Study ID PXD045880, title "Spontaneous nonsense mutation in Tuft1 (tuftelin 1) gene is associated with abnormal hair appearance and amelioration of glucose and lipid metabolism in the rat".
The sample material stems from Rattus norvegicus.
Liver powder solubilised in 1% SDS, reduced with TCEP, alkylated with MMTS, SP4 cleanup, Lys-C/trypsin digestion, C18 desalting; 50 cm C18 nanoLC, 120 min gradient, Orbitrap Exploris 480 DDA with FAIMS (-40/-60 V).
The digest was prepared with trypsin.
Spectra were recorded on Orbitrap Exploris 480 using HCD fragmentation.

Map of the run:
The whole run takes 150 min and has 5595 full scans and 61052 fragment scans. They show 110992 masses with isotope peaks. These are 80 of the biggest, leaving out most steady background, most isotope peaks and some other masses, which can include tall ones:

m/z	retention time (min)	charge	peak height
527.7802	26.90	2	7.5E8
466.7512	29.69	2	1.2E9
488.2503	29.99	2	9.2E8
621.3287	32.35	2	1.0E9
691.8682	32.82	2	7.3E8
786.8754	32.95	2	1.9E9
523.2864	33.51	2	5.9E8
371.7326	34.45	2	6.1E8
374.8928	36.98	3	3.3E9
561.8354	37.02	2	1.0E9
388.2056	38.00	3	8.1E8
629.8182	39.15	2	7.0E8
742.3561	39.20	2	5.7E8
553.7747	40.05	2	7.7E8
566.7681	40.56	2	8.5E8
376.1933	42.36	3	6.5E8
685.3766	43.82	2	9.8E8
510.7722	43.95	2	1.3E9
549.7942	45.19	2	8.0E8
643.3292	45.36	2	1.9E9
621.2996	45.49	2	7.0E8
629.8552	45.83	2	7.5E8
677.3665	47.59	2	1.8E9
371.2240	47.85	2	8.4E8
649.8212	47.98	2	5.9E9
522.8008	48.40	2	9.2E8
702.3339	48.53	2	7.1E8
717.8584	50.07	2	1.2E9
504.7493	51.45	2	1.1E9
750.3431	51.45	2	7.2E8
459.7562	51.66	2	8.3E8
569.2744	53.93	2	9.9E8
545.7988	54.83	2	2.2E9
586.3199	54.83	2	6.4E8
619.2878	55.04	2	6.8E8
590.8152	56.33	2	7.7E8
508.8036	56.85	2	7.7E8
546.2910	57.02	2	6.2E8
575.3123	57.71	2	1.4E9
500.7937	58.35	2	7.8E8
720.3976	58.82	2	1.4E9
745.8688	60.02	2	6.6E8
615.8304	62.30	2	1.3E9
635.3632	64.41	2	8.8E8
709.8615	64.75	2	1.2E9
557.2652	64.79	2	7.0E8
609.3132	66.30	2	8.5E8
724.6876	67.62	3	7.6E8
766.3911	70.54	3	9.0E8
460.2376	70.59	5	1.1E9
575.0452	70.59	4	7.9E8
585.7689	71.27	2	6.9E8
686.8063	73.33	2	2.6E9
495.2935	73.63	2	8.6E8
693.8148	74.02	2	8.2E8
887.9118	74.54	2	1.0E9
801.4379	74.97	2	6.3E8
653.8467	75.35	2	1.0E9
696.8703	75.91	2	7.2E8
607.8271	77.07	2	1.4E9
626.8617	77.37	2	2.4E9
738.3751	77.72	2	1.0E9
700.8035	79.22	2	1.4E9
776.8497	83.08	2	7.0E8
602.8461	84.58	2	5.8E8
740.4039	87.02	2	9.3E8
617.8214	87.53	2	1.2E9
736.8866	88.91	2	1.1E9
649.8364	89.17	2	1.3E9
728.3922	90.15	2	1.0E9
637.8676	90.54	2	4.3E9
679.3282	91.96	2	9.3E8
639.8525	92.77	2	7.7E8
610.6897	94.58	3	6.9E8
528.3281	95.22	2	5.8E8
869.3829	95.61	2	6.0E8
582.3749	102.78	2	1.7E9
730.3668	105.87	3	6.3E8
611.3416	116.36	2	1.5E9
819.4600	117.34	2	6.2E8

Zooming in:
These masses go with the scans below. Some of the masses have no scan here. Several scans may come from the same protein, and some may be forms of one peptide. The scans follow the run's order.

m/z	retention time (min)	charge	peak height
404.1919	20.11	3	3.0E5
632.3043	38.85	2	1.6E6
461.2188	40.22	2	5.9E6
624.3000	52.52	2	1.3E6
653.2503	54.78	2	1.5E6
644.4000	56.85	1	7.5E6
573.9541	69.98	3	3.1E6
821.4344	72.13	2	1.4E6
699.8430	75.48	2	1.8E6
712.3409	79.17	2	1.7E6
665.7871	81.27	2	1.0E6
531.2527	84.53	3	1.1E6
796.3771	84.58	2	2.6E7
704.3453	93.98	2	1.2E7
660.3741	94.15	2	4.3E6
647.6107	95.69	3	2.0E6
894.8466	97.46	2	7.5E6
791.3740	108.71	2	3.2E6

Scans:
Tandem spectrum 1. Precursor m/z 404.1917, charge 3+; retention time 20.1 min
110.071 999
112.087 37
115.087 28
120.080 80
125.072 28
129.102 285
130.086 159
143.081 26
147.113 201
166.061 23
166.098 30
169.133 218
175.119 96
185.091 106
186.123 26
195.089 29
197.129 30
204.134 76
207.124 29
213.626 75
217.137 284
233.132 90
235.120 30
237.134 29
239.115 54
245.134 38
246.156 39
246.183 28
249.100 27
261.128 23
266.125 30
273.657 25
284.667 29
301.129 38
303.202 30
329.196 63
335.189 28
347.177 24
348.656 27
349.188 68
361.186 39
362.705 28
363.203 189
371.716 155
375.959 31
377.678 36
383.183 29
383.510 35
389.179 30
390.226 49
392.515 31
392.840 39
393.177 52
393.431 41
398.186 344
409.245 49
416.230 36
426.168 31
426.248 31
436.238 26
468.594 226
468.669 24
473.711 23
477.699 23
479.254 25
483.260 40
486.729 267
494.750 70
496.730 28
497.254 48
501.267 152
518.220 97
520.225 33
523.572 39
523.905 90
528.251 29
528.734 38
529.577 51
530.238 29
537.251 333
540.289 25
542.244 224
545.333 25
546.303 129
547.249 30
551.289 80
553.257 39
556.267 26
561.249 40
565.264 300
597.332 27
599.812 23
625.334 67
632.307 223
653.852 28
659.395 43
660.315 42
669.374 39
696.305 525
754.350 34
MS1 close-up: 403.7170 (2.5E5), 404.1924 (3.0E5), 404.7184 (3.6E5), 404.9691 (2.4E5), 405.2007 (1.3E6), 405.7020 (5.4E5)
Possible peptides:
* HTGGSPRPPC[Methylthio]R - 80%
* another sequence or form - 20%
Ions assigned: 110.071 = imm(H), 112.087 = imm(R-NH3), 175.119 = y1, 239.115 = b2, 347.177 = b7²⁺, 377.678 = y6-NH3²⁺, 398.186 = precursor-H2O³⁺, 486.729 = y9²⁺, 518.220 = y4, 528.251 = y10-H2O²⁺, 528.734 = y10-NH3²⁺, 537.251 = b6, 754.350 = y6-NH3

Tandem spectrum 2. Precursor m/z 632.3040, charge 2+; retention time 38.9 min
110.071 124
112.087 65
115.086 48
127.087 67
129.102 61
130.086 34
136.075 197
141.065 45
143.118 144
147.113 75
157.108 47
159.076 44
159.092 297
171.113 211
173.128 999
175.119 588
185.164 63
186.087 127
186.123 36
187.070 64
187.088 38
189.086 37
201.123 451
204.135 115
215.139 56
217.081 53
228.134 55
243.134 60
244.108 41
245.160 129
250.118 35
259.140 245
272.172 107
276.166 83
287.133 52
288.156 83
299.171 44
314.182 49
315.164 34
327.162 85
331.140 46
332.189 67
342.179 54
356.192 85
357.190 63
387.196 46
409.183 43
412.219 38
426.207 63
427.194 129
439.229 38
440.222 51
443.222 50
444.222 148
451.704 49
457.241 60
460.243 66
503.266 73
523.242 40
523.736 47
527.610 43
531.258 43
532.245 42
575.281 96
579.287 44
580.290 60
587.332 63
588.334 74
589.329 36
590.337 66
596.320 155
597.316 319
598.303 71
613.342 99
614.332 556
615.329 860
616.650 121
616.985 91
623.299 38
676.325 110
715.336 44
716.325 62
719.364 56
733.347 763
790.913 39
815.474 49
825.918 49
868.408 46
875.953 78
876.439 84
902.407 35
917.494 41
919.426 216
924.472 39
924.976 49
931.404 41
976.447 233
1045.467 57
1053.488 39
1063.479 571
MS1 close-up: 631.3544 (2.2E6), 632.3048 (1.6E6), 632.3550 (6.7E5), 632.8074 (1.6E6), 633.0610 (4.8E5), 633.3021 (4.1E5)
Possible peptides:
* SLSGWGTDQQGK - 99%
Ions assigned: 129.102 = y1-H2O, 130.086 = y1-NH3, 147.113 = y1, 159.092 = imm(W), 173.128 = a2, 186.123 = y2-H2O, 201.123 = b2, 204.135 = y2, 288.156 = b3, 314.182 = y3-H2O, 315.164 = y3-NH3, 327.162 = b4-H2O, 331.140 = int SGW, 332.189 = y3, 443.222 = y4-NH3, 444.222 = int LSGW, 451.704 = y8-NH3²⁺, 523.242 = y10-H2O²⁺, 523.736 = y10-NH3²⁺, 531.258 = b5, 532.245 = y10²⁺, 575.281 = y5, 623.299 = precursor-H2O²⁺, 676.325 = y6, 715.336 = y7-H2O, 716.325 = y7-NH3, 733.347 = y7, 902.407 = y8-NH3, 919.426 = y8, 976.447 = y9, 1045.467 = y10-H2O, 1063.479 = y10

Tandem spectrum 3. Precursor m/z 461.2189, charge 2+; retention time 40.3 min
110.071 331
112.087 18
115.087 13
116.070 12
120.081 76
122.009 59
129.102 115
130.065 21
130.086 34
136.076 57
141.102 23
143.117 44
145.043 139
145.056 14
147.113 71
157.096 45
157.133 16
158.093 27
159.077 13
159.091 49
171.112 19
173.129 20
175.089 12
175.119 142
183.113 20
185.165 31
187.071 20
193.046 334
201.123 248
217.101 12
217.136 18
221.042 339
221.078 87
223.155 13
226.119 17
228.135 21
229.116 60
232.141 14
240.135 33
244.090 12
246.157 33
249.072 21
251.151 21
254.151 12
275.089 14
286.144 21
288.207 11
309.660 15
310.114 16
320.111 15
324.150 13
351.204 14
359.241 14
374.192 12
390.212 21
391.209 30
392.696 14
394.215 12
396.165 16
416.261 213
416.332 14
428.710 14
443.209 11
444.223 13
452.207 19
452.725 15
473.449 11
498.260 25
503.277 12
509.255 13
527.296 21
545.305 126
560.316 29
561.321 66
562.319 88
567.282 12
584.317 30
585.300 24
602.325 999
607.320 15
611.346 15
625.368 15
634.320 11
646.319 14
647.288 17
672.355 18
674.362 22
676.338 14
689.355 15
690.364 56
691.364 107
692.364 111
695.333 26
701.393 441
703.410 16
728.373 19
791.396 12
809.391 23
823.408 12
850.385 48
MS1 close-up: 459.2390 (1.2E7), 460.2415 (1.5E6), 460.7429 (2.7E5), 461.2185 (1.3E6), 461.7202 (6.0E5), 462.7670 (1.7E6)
Possible peptides:
* AC[Methylthio]VGEGLAR - 99%
Ions assigned: 112.087 = imm(R-NH3), 129.102 = int VG-CO, 143.117 = int GL-CO, 157.096 = int VG, 158.093 = y1-NH3, 159.077 = int GE-CO, 171.112 = int GL, 175.119 = y1, 187.071 = int GE, 193.046 = a2, 221.042 = b2, 221.078 = int C[Methylthio]V-CO, 246.157 = y2, 249.072 = int C[Methylthio]V, 320.111 = b3, 351.204 = y7²⁺, 359.241 = y3, 416.261 = y4, 452.207 = precursor-H2O²⁺, 527.296 = y5-H2O, 545.305 = y5, 584.317 = y6-H2O, 585.300 = y6-NH3, 602.325 = y6, 701.393 = y7, 850.385 = y8

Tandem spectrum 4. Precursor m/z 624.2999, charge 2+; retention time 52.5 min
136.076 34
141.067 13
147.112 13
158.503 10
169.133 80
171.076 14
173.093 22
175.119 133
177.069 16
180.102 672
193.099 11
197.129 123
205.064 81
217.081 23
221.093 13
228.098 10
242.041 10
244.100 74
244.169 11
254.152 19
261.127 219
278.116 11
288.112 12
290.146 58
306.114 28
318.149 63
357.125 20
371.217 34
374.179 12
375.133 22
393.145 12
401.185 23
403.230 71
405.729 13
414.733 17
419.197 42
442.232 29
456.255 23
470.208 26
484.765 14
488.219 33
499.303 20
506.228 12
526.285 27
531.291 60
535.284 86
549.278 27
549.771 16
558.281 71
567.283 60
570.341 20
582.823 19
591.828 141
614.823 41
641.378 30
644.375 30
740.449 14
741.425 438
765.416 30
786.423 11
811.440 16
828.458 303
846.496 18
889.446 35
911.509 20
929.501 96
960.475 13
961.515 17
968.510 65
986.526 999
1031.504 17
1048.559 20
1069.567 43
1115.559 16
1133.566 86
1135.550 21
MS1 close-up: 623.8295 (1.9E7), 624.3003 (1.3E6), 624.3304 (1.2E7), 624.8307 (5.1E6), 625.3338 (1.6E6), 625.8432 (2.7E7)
Possible peptides:
* SEAAC[Methylthio]VAAGPGIR - 90%
Ions assigned: 175.119 = y1, 217.081 = b2, 499.303 = y5, 570.341 = y6, 641.378 = y7, 740.449 = y8, 889.446 = y9, 960.475 = y10
Probable second peptide in the scan: IM[Oxidation]GTSPLQIDR (2+, m/z 623.83): 261.127 = b2, 290.146 = y2, 318.149 = b3, 403.230 = y3, 419.197 = b4, 506.228 = b5, 531.291 = y4, 644.375 = y5, 1133.566 = y10

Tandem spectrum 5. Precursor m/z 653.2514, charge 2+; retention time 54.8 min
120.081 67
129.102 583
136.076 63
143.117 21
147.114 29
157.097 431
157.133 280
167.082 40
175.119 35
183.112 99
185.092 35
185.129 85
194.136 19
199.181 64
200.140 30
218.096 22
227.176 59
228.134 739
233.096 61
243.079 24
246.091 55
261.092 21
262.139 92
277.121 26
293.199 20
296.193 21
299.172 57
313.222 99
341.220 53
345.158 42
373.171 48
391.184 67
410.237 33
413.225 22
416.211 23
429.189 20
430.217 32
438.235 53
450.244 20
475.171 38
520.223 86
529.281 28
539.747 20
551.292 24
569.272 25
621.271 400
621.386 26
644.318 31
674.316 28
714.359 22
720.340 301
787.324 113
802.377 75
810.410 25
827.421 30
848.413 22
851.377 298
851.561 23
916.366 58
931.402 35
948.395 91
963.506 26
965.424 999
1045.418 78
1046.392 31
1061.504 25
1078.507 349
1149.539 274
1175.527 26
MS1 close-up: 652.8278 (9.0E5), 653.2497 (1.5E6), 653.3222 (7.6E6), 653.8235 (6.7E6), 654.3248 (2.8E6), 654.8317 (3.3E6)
Possible peptides:
* EMEESC[Methylthio]TFQR - 90%
Ions assigned: 120.081 = imm(F), 175.119 = y1, 233.096 = a2, 243.079 = b2-H2O, 261.092 = b2, 450.244 = y3, 551.292 = y4, 787.324 = y6, 916.366 = y7, 1045.418 = y8
Probable second peptide in the scan: GVAINMVTEEDK (2+, m/z 653.32): 147.114 = y1, 157.097 = b2, 228.134 = b3, 262.139 = y2, 341.220 = b4, 391.184 = y3, 520.223 = y4, 621.271 = y5, 720.340 = y6, 851.377 = y7, 965.424 = y8, 1078.507 = y9

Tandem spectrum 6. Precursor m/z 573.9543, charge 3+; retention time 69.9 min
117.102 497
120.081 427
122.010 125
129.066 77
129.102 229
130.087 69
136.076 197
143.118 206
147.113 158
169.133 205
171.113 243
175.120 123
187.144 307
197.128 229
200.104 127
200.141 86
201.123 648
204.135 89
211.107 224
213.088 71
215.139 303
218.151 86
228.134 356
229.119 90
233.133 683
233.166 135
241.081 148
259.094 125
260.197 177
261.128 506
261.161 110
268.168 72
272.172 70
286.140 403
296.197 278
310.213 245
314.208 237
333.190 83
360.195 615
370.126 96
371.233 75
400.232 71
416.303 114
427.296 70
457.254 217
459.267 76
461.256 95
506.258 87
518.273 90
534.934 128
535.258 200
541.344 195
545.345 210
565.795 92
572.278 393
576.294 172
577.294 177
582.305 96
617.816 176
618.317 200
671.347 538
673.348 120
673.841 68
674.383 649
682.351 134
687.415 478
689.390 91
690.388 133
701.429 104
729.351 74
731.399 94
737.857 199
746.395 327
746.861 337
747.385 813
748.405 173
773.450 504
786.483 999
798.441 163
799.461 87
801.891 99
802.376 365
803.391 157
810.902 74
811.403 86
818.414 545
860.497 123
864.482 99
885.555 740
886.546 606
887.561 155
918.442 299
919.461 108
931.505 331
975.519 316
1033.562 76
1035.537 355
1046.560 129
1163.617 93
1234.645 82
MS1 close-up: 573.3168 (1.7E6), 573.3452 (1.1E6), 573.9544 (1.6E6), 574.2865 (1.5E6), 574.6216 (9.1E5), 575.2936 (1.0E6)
Possible peptides:
* VQEEAQC[Methylthio]LVEELRK - 99%
Ions assigned: 129.102 = y1-H2O, 130.087 = y1-NH3, 147.113 = y1, 200.141 = a2, 211.107 = b2-NH3, 228.134 = b2, 416.303 = y3, 518.273 = y8²⁺, 545.345 = y4, 582.305 = y9²⁺, 617.816 = y10²⁺, 618.317 = y10²⁺ isotope, 673.348 = y11-H2O²⁺, 673.841 = y11-NH3²⁺, 674.383 = y5, 682.351 = y11²⁺, 737.857 = y12-H2O²⁺, 746.861 = y12²⁺, 773.450 = y6, 801.891 = y13-H2O²⁺, 802.376 = y13-NH3²⁺, 810.902 = y13²⁺, 811.403 = y13²⁺ isotope, 886.546 = y7, 1035.537 = y8, 1163.617 = y9, 1234.645 = y10

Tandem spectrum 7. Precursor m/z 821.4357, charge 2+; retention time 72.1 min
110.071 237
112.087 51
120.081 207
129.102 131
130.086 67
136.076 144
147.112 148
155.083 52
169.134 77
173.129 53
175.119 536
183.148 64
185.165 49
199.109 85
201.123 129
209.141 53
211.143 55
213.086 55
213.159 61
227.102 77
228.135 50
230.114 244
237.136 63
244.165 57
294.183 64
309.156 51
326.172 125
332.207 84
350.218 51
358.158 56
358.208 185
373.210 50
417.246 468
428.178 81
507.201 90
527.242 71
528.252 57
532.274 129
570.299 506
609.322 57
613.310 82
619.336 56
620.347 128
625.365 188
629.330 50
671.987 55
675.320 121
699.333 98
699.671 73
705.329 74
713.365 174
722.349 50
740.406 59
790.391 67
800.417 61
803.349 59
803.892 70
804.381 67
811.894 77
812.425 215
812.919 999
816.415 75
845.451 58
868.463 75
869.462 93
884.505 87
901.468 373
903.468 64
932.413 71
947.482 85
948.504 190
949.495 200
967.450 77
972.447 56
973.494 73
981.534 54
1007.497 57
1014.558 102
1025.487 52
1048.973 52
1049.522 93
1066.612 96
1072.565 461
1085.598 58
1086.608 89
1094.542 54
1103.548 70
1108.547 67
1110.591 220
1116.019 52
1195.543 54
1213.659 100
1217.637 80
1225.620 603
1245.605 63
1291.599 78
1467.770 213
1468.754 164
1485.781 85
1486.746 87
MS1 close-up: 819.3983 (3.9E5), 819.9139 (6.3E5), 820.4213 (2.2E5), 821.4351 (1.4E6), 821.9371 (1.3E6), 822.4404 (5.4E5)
Possible peptides:
* RLQGDVAGALEDLER - 99%
Ions assigned: 112.087 = imm(R-NH3), 175.119 = y1, 228.135 = int VAG, 417.246 = y3, 532.274 = y4, 570.299 = b5, 613.310 = b12²⁺, 740.406 = b7, 812.425 = precursor-H2O²⁺, 812.919 = precursor-NH3²⁺, 868.463 = b9, 973.494 = y9, 1072.565 = y10, 1110.591 = b11, 1225.620 = b12

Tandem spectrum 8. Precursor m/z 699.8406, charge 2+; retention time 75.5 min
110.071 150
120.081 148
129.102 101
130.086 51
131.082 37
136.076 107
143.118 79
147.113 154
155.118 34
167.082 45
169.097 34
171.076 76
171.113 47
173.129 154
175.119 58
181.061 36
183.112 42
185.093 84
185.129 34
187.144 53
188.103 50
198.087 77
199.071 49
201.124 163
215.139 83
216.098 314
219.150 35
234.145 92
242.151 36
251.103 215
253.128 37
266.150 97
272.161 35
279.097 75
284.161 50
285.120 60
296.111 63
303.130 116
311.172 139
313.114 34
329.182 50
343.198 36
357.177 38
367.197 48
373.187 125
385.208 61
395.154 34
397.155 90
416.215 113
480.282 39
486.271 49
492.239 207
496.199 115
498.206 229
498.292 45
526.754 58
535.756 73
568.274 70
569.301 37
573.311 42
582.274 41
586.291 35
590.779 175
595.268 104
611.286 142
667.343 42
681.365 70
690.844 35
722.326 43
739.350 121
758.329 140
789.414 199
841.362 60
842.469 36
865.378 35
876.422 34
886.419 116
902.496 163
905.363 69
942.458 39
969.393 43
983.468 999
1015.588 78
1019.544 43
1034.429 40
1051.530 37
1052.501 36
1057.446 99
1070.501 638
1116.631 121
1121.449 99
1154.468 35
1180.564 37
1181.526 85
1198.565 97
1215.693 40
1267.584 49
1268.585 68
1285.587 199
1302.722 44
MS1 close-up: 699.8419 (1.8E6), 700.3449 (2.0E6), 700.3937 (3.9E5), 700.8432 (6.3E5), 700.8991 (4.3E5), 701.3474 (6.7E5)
Possible peptides:
* ISQSPFQITTC[Methylthio]K - 99%
Ions assigned: 120.081 = imm(F), 129.102 = y1-H2O, 130.086 = y1-NH3, 147.113 = y1, 167.082 = int SP-H2O, 173.129 = a2, 183.112 = b2-H2O, 185.093 = int SP, 187.144 = int IT-CO, 188.103 = int SQ-CO, 198.087 = int SQ-H2O, 201.124 = b2, 215.139 = int IT, 216.098 = int SQ, 242.151 = int QI, 285.120 = int SQS-H2O, 296.111 = y2, 303.130 = int SQS, 311.172 = b3-H2O, 329.182 = b3, 343.198 = int QIT, 373.187 = int PFQ, 397.155 = y3, 416.215 = b4, 486.271 = int PFQI, 492.239 = y8²⁺, 498.206 = y4, 526.754 = y9-H2O²⁺, 535.756 = y9²⁺, 590.779 = y10-H2O²⁺, 611.286 = y5, 690.844 = precursor-H2O²⁺, 722.326 = y6-NH3, 739.350 = y6, 886.419 = y7, 983.468 = y8, 1052.501 = y9-H2O, 1070.501 = y9, 1181.526 = y10-NH3, 1198.565 = y10, 1267.584 = y11-H2O, 1268.585 = y11-H2O isotope, 1285.587 = y11

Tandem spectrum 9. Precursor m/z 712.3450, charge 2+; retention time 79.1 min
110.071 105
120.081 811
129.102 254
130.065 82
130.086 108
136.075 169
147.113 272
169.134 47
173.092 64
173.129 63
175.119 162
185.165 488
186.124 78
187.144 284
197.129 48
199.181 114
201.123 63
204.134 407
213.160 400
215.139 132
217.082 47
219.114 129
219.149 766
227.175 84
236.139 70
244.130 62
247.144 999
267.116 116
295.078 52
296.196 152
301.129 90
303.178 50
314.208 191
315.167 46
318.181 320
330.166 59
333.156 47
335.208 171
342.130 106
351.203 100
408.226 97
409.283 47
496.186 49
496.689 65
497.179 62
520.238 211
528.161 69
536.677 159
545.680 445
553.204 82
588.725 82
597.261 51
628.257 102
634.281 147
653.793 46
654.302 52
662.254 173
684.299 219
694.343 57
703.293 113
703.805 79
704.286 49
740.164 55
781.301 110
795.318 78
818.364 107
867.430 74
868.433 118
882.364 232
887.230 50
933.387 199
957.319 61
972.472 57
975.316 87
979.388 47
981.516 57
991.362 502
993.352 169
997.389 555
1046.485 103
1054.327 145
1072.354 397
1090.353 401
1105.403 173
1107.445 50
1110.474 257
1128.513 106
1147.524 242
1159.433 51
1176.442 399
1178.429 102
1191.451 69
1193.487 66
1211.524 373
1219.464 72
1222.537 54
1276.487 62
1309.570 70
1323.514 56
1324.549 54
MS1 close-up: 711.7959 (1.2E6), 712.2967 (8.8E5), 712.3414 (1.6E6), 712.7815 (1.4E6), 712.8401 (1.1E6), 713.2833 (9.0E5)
Possible peptides:
* VLTLDTM[Oxidation]NPC[Methylthio]VR - 99%
Ions assigned: 175.119 = y1, 185.165 = a2, 213.160 = b2, 296.196 = b3-H2O, 314.208 = b3, 330.166 = int TLD, 409.283 = b4-H2O, 520.238 = y4, 597.261 = y10-H2O²⁺, 634.281 = y5, 818.364 = y7-CH4SO, 882.364 = y7, 933.387 = y8-CH4SO, 979.388 = y8-H2O, 997.389 = y8, 1110.474 = y9, 1147.524 = y10-CH4SO, 1211.524 = y10

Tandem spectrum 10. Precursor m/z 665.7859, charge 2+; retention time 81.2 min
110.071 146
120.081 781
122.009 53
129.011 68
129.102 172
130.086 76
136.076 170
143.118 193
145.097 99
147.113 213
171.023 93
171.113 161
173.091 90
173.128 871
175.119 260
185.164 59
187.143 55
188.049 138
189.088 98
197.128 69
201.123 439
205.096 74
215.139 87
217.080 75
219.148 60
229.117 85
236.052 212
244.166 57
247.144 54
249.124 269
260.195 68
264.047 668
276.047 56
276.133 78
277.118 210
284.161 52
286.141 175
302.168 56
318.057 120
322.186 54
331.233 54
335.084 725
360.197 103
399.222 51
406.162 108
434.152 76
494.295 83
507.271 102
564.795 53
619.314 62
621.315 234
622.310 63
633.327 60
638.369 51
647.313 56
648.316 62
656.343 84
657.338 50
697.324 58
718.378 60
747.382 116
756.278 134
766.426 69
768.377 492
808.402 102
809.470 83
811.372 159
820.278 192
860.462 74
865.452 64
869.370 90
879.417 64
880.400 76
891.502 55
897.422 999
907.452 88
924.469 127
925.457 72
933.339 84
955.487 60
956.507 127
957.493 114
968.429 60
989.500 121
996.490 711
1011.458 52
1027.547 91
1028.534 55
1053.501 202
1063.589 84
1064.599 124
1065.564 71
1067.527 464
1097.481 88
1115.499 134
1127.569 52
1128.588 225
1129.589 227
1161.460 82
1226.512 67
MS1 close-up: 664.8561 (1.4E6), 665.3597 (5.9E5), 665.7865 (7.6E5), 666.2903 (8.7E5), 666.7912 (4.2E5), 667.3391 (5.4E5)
Possible peptides:
* NC[Methylthio]AVEFNFGQR - 99%
Ions assigned: 120.081 = imm(F), 175.119 = y1, 236.052 = a2, 264.047 = b2, 318.057 = b3-NH3, 335.084 = b3, 360.197 = y3, 434.152 = b4, 507.271 = y4, 621.315 = y5, 768.377 = y6, 879.417 = y7-H2O, 880.400 = y7-NH3, 897.422 = y7, 996.490 = y8, 1067.527 = y9

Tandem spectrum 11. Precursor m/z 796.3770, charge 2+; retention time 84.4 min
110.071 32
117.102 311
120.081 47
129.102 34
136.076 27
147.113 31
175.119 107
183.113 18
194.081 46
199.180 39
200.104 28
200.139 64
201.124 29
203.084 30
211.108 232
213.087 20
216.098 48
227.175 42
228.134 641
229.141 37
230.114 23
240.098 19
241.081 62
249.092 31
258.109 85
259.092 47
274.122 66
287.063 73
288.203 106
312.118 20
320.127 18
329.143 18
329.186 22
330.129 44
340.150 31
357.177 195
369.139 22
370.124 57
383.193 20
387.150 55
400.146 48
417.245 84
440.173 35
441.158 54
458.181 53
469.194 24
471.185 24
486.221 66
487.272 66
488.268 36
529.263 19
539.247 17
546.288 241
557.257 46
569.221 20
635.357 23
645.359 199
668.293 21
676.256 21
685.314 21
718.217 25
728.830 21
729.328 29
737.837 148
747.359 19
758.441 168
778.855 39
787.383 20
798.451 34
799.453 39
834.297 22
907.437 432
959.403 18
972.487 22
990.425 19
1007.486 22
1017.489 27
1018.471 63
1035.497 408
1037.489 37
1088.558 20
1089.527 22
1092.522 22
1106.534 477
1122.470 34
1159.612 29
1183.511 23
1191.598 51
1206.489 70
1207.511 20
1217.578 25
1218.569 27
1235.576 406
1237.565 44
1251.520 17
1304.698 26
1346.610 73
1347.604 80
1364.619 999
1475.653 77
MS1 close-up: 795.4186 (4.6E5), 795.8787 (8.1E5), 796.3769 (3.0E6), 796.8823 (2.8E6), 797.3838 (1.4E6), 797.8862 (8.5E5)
Against scan 6, the neutral mass is about 128.10 Da lighter. The peaks in common include that scan's b2. Shifted by that mass: scan 6's y3 to 288.203 (y2 here), y4 to 417.245 (y3 here), y5 to 546.288 (y4 here), y6 to 645.359 (y5 here), y7 to 758.441 (y6 here).
Possible peptides:
* VQEEAQC[Methylthio]LVEELR - 99%
Ions assigned: 175.119 = y1, 200.104 = int AQ, 200.139 = a2, 211.108 = b2-NH3, 228.134 = b2, 230.114 = int QE-CO, 240.098 = int QE-H2O, 241.081 = int EE-H2O, 258.109 = int QE, 259.092 = int EE, 288.203 = y2, 312.118 = int EEA-H2O, 329.143 = int EAQ, 330.129 = int EEA, 340.150 = b3-NH3, 357.177 = b3, 369.139 = int QEE-H2O, 387.150 = int QEE, 417.245 = y3, 469.194 = b4-NH3, 486.221 = b4, 529.263 = y4-NH3, 539.247 = b5-H2O, 546.288 = y4, 557.257 = b5, 645.359 = y5, 668.293 = b6-NH3, 685.314 = b6, 737.837 = y12-H2O²⁺, 758.441 = y6, 907.437 = y7, 1017.489 = y8-H2O, 1018.471 = y8-NH3, 1035.497 = y8, 1106.534 = y9, 1235.576 = y10, 1346.610 = y11-H2O, 1347.604 = y11-H2O isotope, 1364.619 = y11, 1475.653 = y12-NH3

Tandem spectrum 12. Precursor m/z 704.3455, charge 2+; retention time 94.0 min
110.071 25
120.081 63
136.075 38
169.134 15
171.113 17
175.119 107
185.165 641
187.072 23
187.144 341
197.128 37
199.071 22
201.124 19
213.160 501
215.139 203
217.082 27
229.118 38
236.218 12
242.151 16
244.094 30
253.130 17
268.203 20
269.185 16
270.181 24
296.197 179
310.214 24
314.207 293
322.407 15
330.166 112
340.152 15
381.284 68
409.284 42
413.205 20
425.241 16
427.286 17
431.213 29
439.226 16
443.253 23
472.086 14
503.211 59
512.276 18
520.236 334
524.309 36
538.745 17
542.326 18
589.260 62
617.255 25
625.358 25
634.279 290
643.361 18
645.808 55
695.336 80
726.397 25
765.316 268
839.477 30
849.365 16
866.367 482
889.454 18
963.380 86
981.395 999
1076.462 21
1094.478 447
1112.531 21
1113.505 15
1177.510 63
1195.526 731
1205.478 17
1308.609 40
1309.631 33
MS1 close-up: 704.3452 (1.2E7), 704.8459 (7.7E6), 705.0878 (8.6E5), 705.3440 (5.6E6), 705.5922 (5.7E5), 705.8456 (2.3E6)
Compared with scan 9, this peptide measures about 16.00 Da lighter. Shared peaks include that scan's b2, b3, y1, y4 and y5. Moved by the same mass: scan 9's y7 to 866.367, y8 to 981.395, y9 to 1094.478, y10 to 1195.526.
Possible peptides:
* VLTLDTMNPC[Methylthio]VR - 99%
Ions assigned: 175.119 = y1, 185.165 = a2, 187.144 = int LT-CO, 197.128 = int LT-H2O, 199.071 = int DT-H2O, 201.124 = int LD-CO, 213.160 = b2, 215.139 = int LT, 217.082 = int DT, 229.118 = int LD, 296.197 = b3-H2O, 314.207 = b3, 330.166 = int TLD, 409.284 = b4-H2O, 427.286 = b4, 431.213 = int TLDT, 503.211 = y4-NH3, 520.236 = y4, 524.309 = b5-H2O, 589.260 = y10-H2O²⁺, 617.255 = y5-NH3, 625.358 = b6-H2O, 634.279 = y5, 643.361 = b6, 645.808 = y11-H2O²⁺, 695.336 = precursor-H2O²⁺, 765.316 = y6, 866.367 = y7, 963.380 = y8-H2O, 981.395 = y8, 1076.462 = y9-H2O, 1094.478 = y9, 1177.510 = y10-H2O, 1195.526 = y10, 1308.609 = y11

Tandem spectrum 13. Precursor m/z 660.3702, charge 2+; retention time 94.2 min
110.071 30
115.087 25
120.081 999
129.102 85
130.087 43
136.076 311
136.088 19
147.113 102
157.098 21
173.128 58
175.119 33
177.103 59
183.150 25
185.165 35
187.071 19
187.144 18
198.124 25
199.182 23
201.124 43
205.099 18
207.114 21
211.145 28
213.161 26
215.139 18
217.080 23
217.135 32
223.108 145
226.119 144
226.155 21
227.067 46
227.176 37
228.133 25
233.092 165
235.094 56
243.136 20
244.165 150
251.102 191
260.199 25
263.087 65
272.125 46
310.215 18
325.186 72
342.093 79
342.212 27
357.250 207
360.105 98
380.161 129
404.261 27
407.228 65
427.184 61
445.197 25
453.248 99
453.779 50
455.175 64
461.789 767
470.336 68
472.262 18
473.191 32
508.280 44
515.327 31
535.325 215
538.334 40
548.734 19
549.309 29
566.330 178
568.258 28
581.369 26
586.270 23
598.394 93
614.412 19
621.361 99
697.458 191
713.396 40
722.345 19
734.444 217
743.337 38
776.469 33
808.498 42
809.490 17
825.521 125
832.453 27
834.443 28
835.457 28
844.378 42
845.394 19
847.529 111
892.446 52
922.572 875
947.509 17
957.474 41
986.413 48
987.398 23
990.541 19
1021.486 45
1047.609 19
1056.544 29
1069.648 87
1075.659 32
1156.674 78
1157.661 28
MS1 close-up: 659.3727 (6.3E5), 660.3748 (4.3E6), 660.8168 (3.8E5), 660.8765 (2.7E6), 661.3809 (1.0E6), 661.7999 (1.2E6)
Possible peptides:
* YSFPQVQLPLK - 99%
Ions assigned: 120.081 = imm(F), 129.102 = y1-H2O, 130.087 = y1-NH3, 136.076 = imm(Y), 147.113 = y1, 183.150 = int LP-CO, 198.124 = int PQ-CO, 211.145 = int LP, 223.108 = a2, 226.119 = int PQ, 228.133 = int QV, 233.092 = b2-H2O, 251.102 = b2, 260.199 = y2, 325.186 = int PQV, 357.250 = y3, 380.161 = b3-H2O, 453.248 = int PQVQ, 461.789 = y8²⁺, 470.336 = y4, 535.325 = y9²⁺, 566.330 = int PQVQL, 581.369 = y5-NH3, 598.394 = y5, 697.458 = y6, 722.345 = b6, 808.498 = y7-NH3, 825.521 = y7, 922.572 = y8, 1069.648 = y9, 1156.674 = y10

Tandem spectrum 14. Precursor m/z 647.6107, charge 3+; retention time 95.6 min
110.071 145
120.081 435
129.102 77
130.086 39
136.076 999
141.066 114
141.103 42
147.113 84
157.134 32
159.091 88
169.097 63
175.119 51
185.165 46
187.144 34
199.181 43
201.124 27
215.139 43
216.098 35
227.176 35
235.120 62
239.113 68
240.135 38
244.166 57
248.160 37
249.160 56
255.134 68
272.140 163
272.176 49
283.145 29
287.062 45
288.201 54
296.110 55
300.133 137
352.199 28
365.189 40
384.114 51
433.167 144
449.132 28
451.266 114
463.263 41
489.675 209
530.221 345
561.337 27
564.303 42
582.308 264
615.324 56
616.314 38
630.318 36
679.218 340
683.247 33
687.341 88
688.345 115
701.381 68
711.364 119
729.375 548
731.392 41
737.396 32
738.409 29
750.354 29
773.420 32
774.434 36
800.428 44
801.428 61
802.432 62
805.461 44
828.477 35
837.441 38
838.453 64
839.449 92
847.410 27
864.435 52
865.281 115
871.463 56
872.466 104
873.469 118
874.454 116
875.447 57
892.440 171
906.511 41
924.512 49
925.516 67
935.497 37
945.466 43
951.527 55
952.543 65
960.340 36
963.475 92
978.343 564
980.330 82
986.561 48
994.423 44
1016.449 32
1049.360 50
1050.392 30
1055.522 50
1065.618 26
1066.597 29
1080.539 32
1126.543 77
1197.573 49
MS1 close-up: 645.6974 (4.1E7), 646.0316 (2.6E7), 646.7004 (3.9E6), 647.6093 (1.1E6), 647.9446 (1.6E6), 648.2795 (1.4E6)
Possible peptides:
* HTLVMFYAP[Oxidation]WC[Methylthio]PHC[Methylthio]K - 45%
* HTLVMFYAPW[Oxidation]C[Methylthio]PHC[Methylthio]K - 40%
Ions assigned (top candidate): 110.071 = imm(H), 120.081 = imm(F), 129.102 = y1-H2O, 130.086 = y1-NH3, 136.076 = imm(Y), 147.113 = y1, 159.091 = imm(W), 187.144 = int TL-CO, 215.139 = int TL, 235.120 = int PH, 239.113 = b2, 272.140 = int P[Oxidation]W-CO, 287.062 = int HC[Methylthio], 296.110 = y2, 300.133 = int P[Oxidation]W, 352.199 = b3, 365.189 = b6²⁺, 384.114 = int C[Methylthio]PH, 433.167 = y3, 449.132 = int P[Oxidation]WC[Methylthio], 451.266 = b4, 489.675 = y7²⁺, 530.221 = y4, 582.308 = b5, 679.218 = y5, 701.381 = a6, 711.364 = b6-H2O, 729.375 = b6, 892.440 = b7, 945.466 = b8-H2O, 963.475 = b8, 978.343 = y7

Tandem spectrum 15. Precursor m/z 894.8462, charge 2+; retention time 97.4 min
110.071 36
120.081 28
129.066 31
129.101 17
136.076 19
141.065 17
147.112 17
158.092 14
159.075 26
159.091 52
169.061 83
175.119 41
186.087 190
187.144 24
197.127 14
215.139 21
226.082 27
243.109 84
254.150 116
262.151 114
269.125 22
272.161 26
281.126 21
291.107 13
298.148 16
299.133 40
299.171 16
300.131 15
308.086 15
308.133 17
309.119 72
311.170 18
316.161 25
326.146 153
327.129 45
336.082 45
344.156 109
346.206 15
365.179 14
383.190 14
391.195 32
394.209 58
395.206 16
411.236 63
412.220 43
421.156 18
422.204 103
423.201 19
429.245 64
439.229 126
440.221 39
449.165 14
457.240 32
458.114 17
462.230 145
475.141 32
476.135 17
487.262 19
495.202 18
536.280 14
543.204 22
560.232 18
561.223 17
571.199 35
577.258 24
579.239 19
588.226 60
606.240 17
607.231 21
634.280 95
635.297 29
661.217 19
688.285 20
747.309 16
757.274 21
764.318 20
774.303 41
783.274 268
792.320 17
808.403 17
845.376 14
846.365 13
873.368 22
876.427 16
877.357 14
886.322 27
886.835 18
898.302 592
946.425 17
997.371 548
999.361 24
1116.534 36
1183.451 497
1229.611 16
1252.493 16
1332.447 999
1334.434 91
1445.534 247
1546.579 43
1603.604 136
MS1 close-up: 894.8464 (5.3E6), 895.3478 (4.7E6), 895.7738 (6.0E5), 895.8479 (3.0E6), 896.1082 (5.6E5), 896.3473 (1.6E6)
Possible peptides:
* GQGTIC[Methylthio]WVDC[Methylthio]GDAESR - 99%
Ions assigned: 141.065 = int GT-H2O, 158.092 = a2, 159.075 = int GT, 159.091 = imm(W), 169.061 = b2-NH3, 175.119 = y1, 186.087 = b2, 187.144 = int TI-CO, 197.127 = int TI-H2O, 215.139 = int TI, 226.082 = b3-NH3, 243.109 = b3, 254.150 = int GTI-H2O, 262.151 = y2, 272.161 = int GTI, 308.086 = int C[Methylthio]W-CO, 316.161 = a4, 326.146 = b4-H2O, 327.129 = b4-NH3, 336.082 = int C[Methylthio]W, 344.156 = b4, 391.195 = y3, 421.156 = int GTIC[Methylthio], 429.245 = a5, 439.229 = b5-H2O, 449.165 = int IC[Methylthio]W, 457.240 = b5, 462.230 = y4, 560.232 = y5-NH3, 577.258 = y5, 588.226 = b6-H2O, 606.240 = b6, 634.280 = y6, 764.318 = a7, 774.303 = b7-H2O, 783.274 = y7, 792.320 = b7, 873.368 = b8-H2O, 886.322 = precursor-NH3²⁺, 898.302 = y8, 997.371 = y9, 1183.451 = y10, 1332.447 = y11, 1445.534 = y12, 1546.579 = y13, 1603.604 = y14

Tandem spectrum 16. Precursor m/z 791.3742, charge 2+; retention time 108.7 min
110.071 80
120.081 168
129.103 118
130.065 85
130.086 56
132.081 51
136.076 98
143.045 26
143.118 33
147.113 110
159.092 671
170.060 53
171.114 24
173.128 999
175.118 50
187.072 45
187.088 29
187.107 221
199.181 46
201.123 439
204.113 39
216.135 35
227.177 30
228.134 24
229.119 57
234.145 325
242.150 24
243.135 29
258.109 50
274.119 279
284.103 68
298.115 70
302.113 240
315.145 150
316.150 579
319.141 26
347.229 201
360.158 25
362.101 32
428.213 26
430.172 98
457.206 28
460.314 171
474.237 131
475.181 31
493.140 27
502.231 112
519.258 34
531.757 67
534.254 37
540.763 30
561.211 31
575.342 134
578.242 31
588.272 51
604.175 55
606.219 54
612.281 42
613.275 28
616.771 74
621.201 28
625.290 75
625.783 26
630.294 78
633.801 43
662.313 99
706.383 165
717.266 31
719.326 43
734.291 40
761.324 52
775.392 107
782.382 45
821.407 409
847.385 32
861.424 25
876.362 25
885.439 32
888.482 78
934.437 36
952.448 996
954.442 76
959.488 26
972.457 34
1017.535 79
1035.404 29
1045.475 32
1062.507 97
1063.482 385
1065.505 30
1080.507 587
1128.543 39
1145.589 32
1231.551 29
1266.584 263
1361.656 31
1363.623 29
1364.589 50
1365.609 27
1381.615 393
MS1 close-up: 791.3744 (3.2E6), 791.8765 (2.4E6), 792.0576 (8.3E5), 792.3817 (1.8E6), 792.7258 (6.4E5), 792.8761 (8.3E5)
Possible peptides:
* SLDWQMDMDLLSK - 99%
Ions assigned: 129.103 = y1-H2O, 130.086 = y1-NH3, 147.113 = y1, 159.092 = imm(W), 173.128 = a2, 199.181 = int LL-CO, 201.123 = b2, 216.135 = y2-H2O, 227.177 = int LL, 229.119 = int LD, 234.145 = y2, 274.119 = int DW-CO, 302.113 = int DW, 315.145 = int WQ, 316.150 = b3, 347.229 = y3, 360.158 = int MDL, 362.101 = int DMD, 430.172 = int DWQ, 460.314 = y4, 474.237 = a4, 493.140 = int MDMD, 502.231 = b4, 531.757 = y9-H2O²⁺, 540.763 = y9²⁺, 561.211 = int DWQM, 575.342 = y5, 612.281 = b5-H2O, 625.290 = y10-NH3²⁺, 630.294 = b5, 633.801 = y10²⁺, 706.383 = y6, 761.324 = b6, 821.407 = y7, 876.362 = b7, 934.437 = y8-H2O, 952.448 = y8, 1062.507 = y9-H2O, 1063.482 = y9-NH3, 1080.507 = y9, 1266.584 = y10, 1364.589 = y11-NH3, 1381.615 = y11
Probable second peptide in the scan: DAAGLESQLQDTQELLQEETR (3+, m/z 792.06): 175.118 = y1, 187.072 = b2, 258.109 = b3, 428.213 = b5, 534.254 = y4, 662.313 = y5, 775.392 = y6, 888.482 = y7, 1361.656 = y11

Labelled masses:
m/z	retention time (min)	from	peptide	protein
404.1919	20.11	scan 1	HTGGSPRPPC[Methylthio]R (uncertain)	Ang2, if the peptide is right
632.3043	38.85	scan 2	SLSGWGTDQQGK	Parp9
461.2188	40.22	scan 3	AC[Methylthio]VGEGLAR	Cyp2c7
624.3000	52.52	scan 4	SEAAC[Methylthio]VAAGPGIR	Atrn
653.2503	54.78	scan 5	EMEESC[Methylthio]TFQR	Parp9
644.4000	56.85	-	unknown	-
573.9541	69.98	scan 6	VQEEAQC[Methylthio]LVEELRK	Cyp2c7
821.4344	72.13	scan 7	RLQGDVAGALEDLER	Ttc36
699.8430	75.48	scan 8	ISQSPFQITTC[Methylthio]K	Ang2
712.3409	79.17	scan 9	VLTLDTM[Oxidation]NPC[Methylthio]VR	Gpt
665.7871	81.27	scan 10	NC[Methylthio]AVEFNFGQR	Hnrnpul1
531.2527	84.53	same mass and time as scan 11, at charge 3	VQEEAQC[Methylthio]LVEELR	Cyp2c7
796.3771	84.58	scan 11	VQEEAQC[Methylthio]LVEELR	Cyp2c7
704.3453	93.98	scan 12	VLTLDTMNPC[Methylthio]VR	Gpt
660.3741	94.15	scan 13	YSFPQVQLPLK	Gpt
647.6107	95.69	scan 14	HTLVMFYAP[Oxidation]WC[Methylthio]PHC[Methylthio]K (site uncertain)	Pdia5
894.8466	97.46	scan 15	GQGTIC[Methylthio]WVDC[Methylthio]GDAESR	Pdia5
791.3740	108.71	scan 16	SLDWQMDMDLLSK	Psmd6

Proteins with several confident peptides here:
- Scans 2 and 5: 2 peptides of Poly (ADP-ribose) polymerase family, member 9 (Parp9, A0A8I6AD67). These scans cover residues 693-704 and 707-716 of its 930 residues.
- Scans 3, 6 and 11: 3 peptides of Cytochrome P450 2C7 (Cyp2c7, P05179). These scans cover residues 145-158 and 434-442 of its 490 residues.
- Scans 9, 12 and 13: 2 peptides of Alanine aminotransferase 1 (Gpt, P25409). These scans cover residues 20-31 and 413-423 of its 496 residues.
- Scans 14 and 15: 2 peptides of Protein disulfide-isomerase A5 (Pdia5, Q5I0H9). These scans cover residues 74-89 and 414-428 of its 517 residues.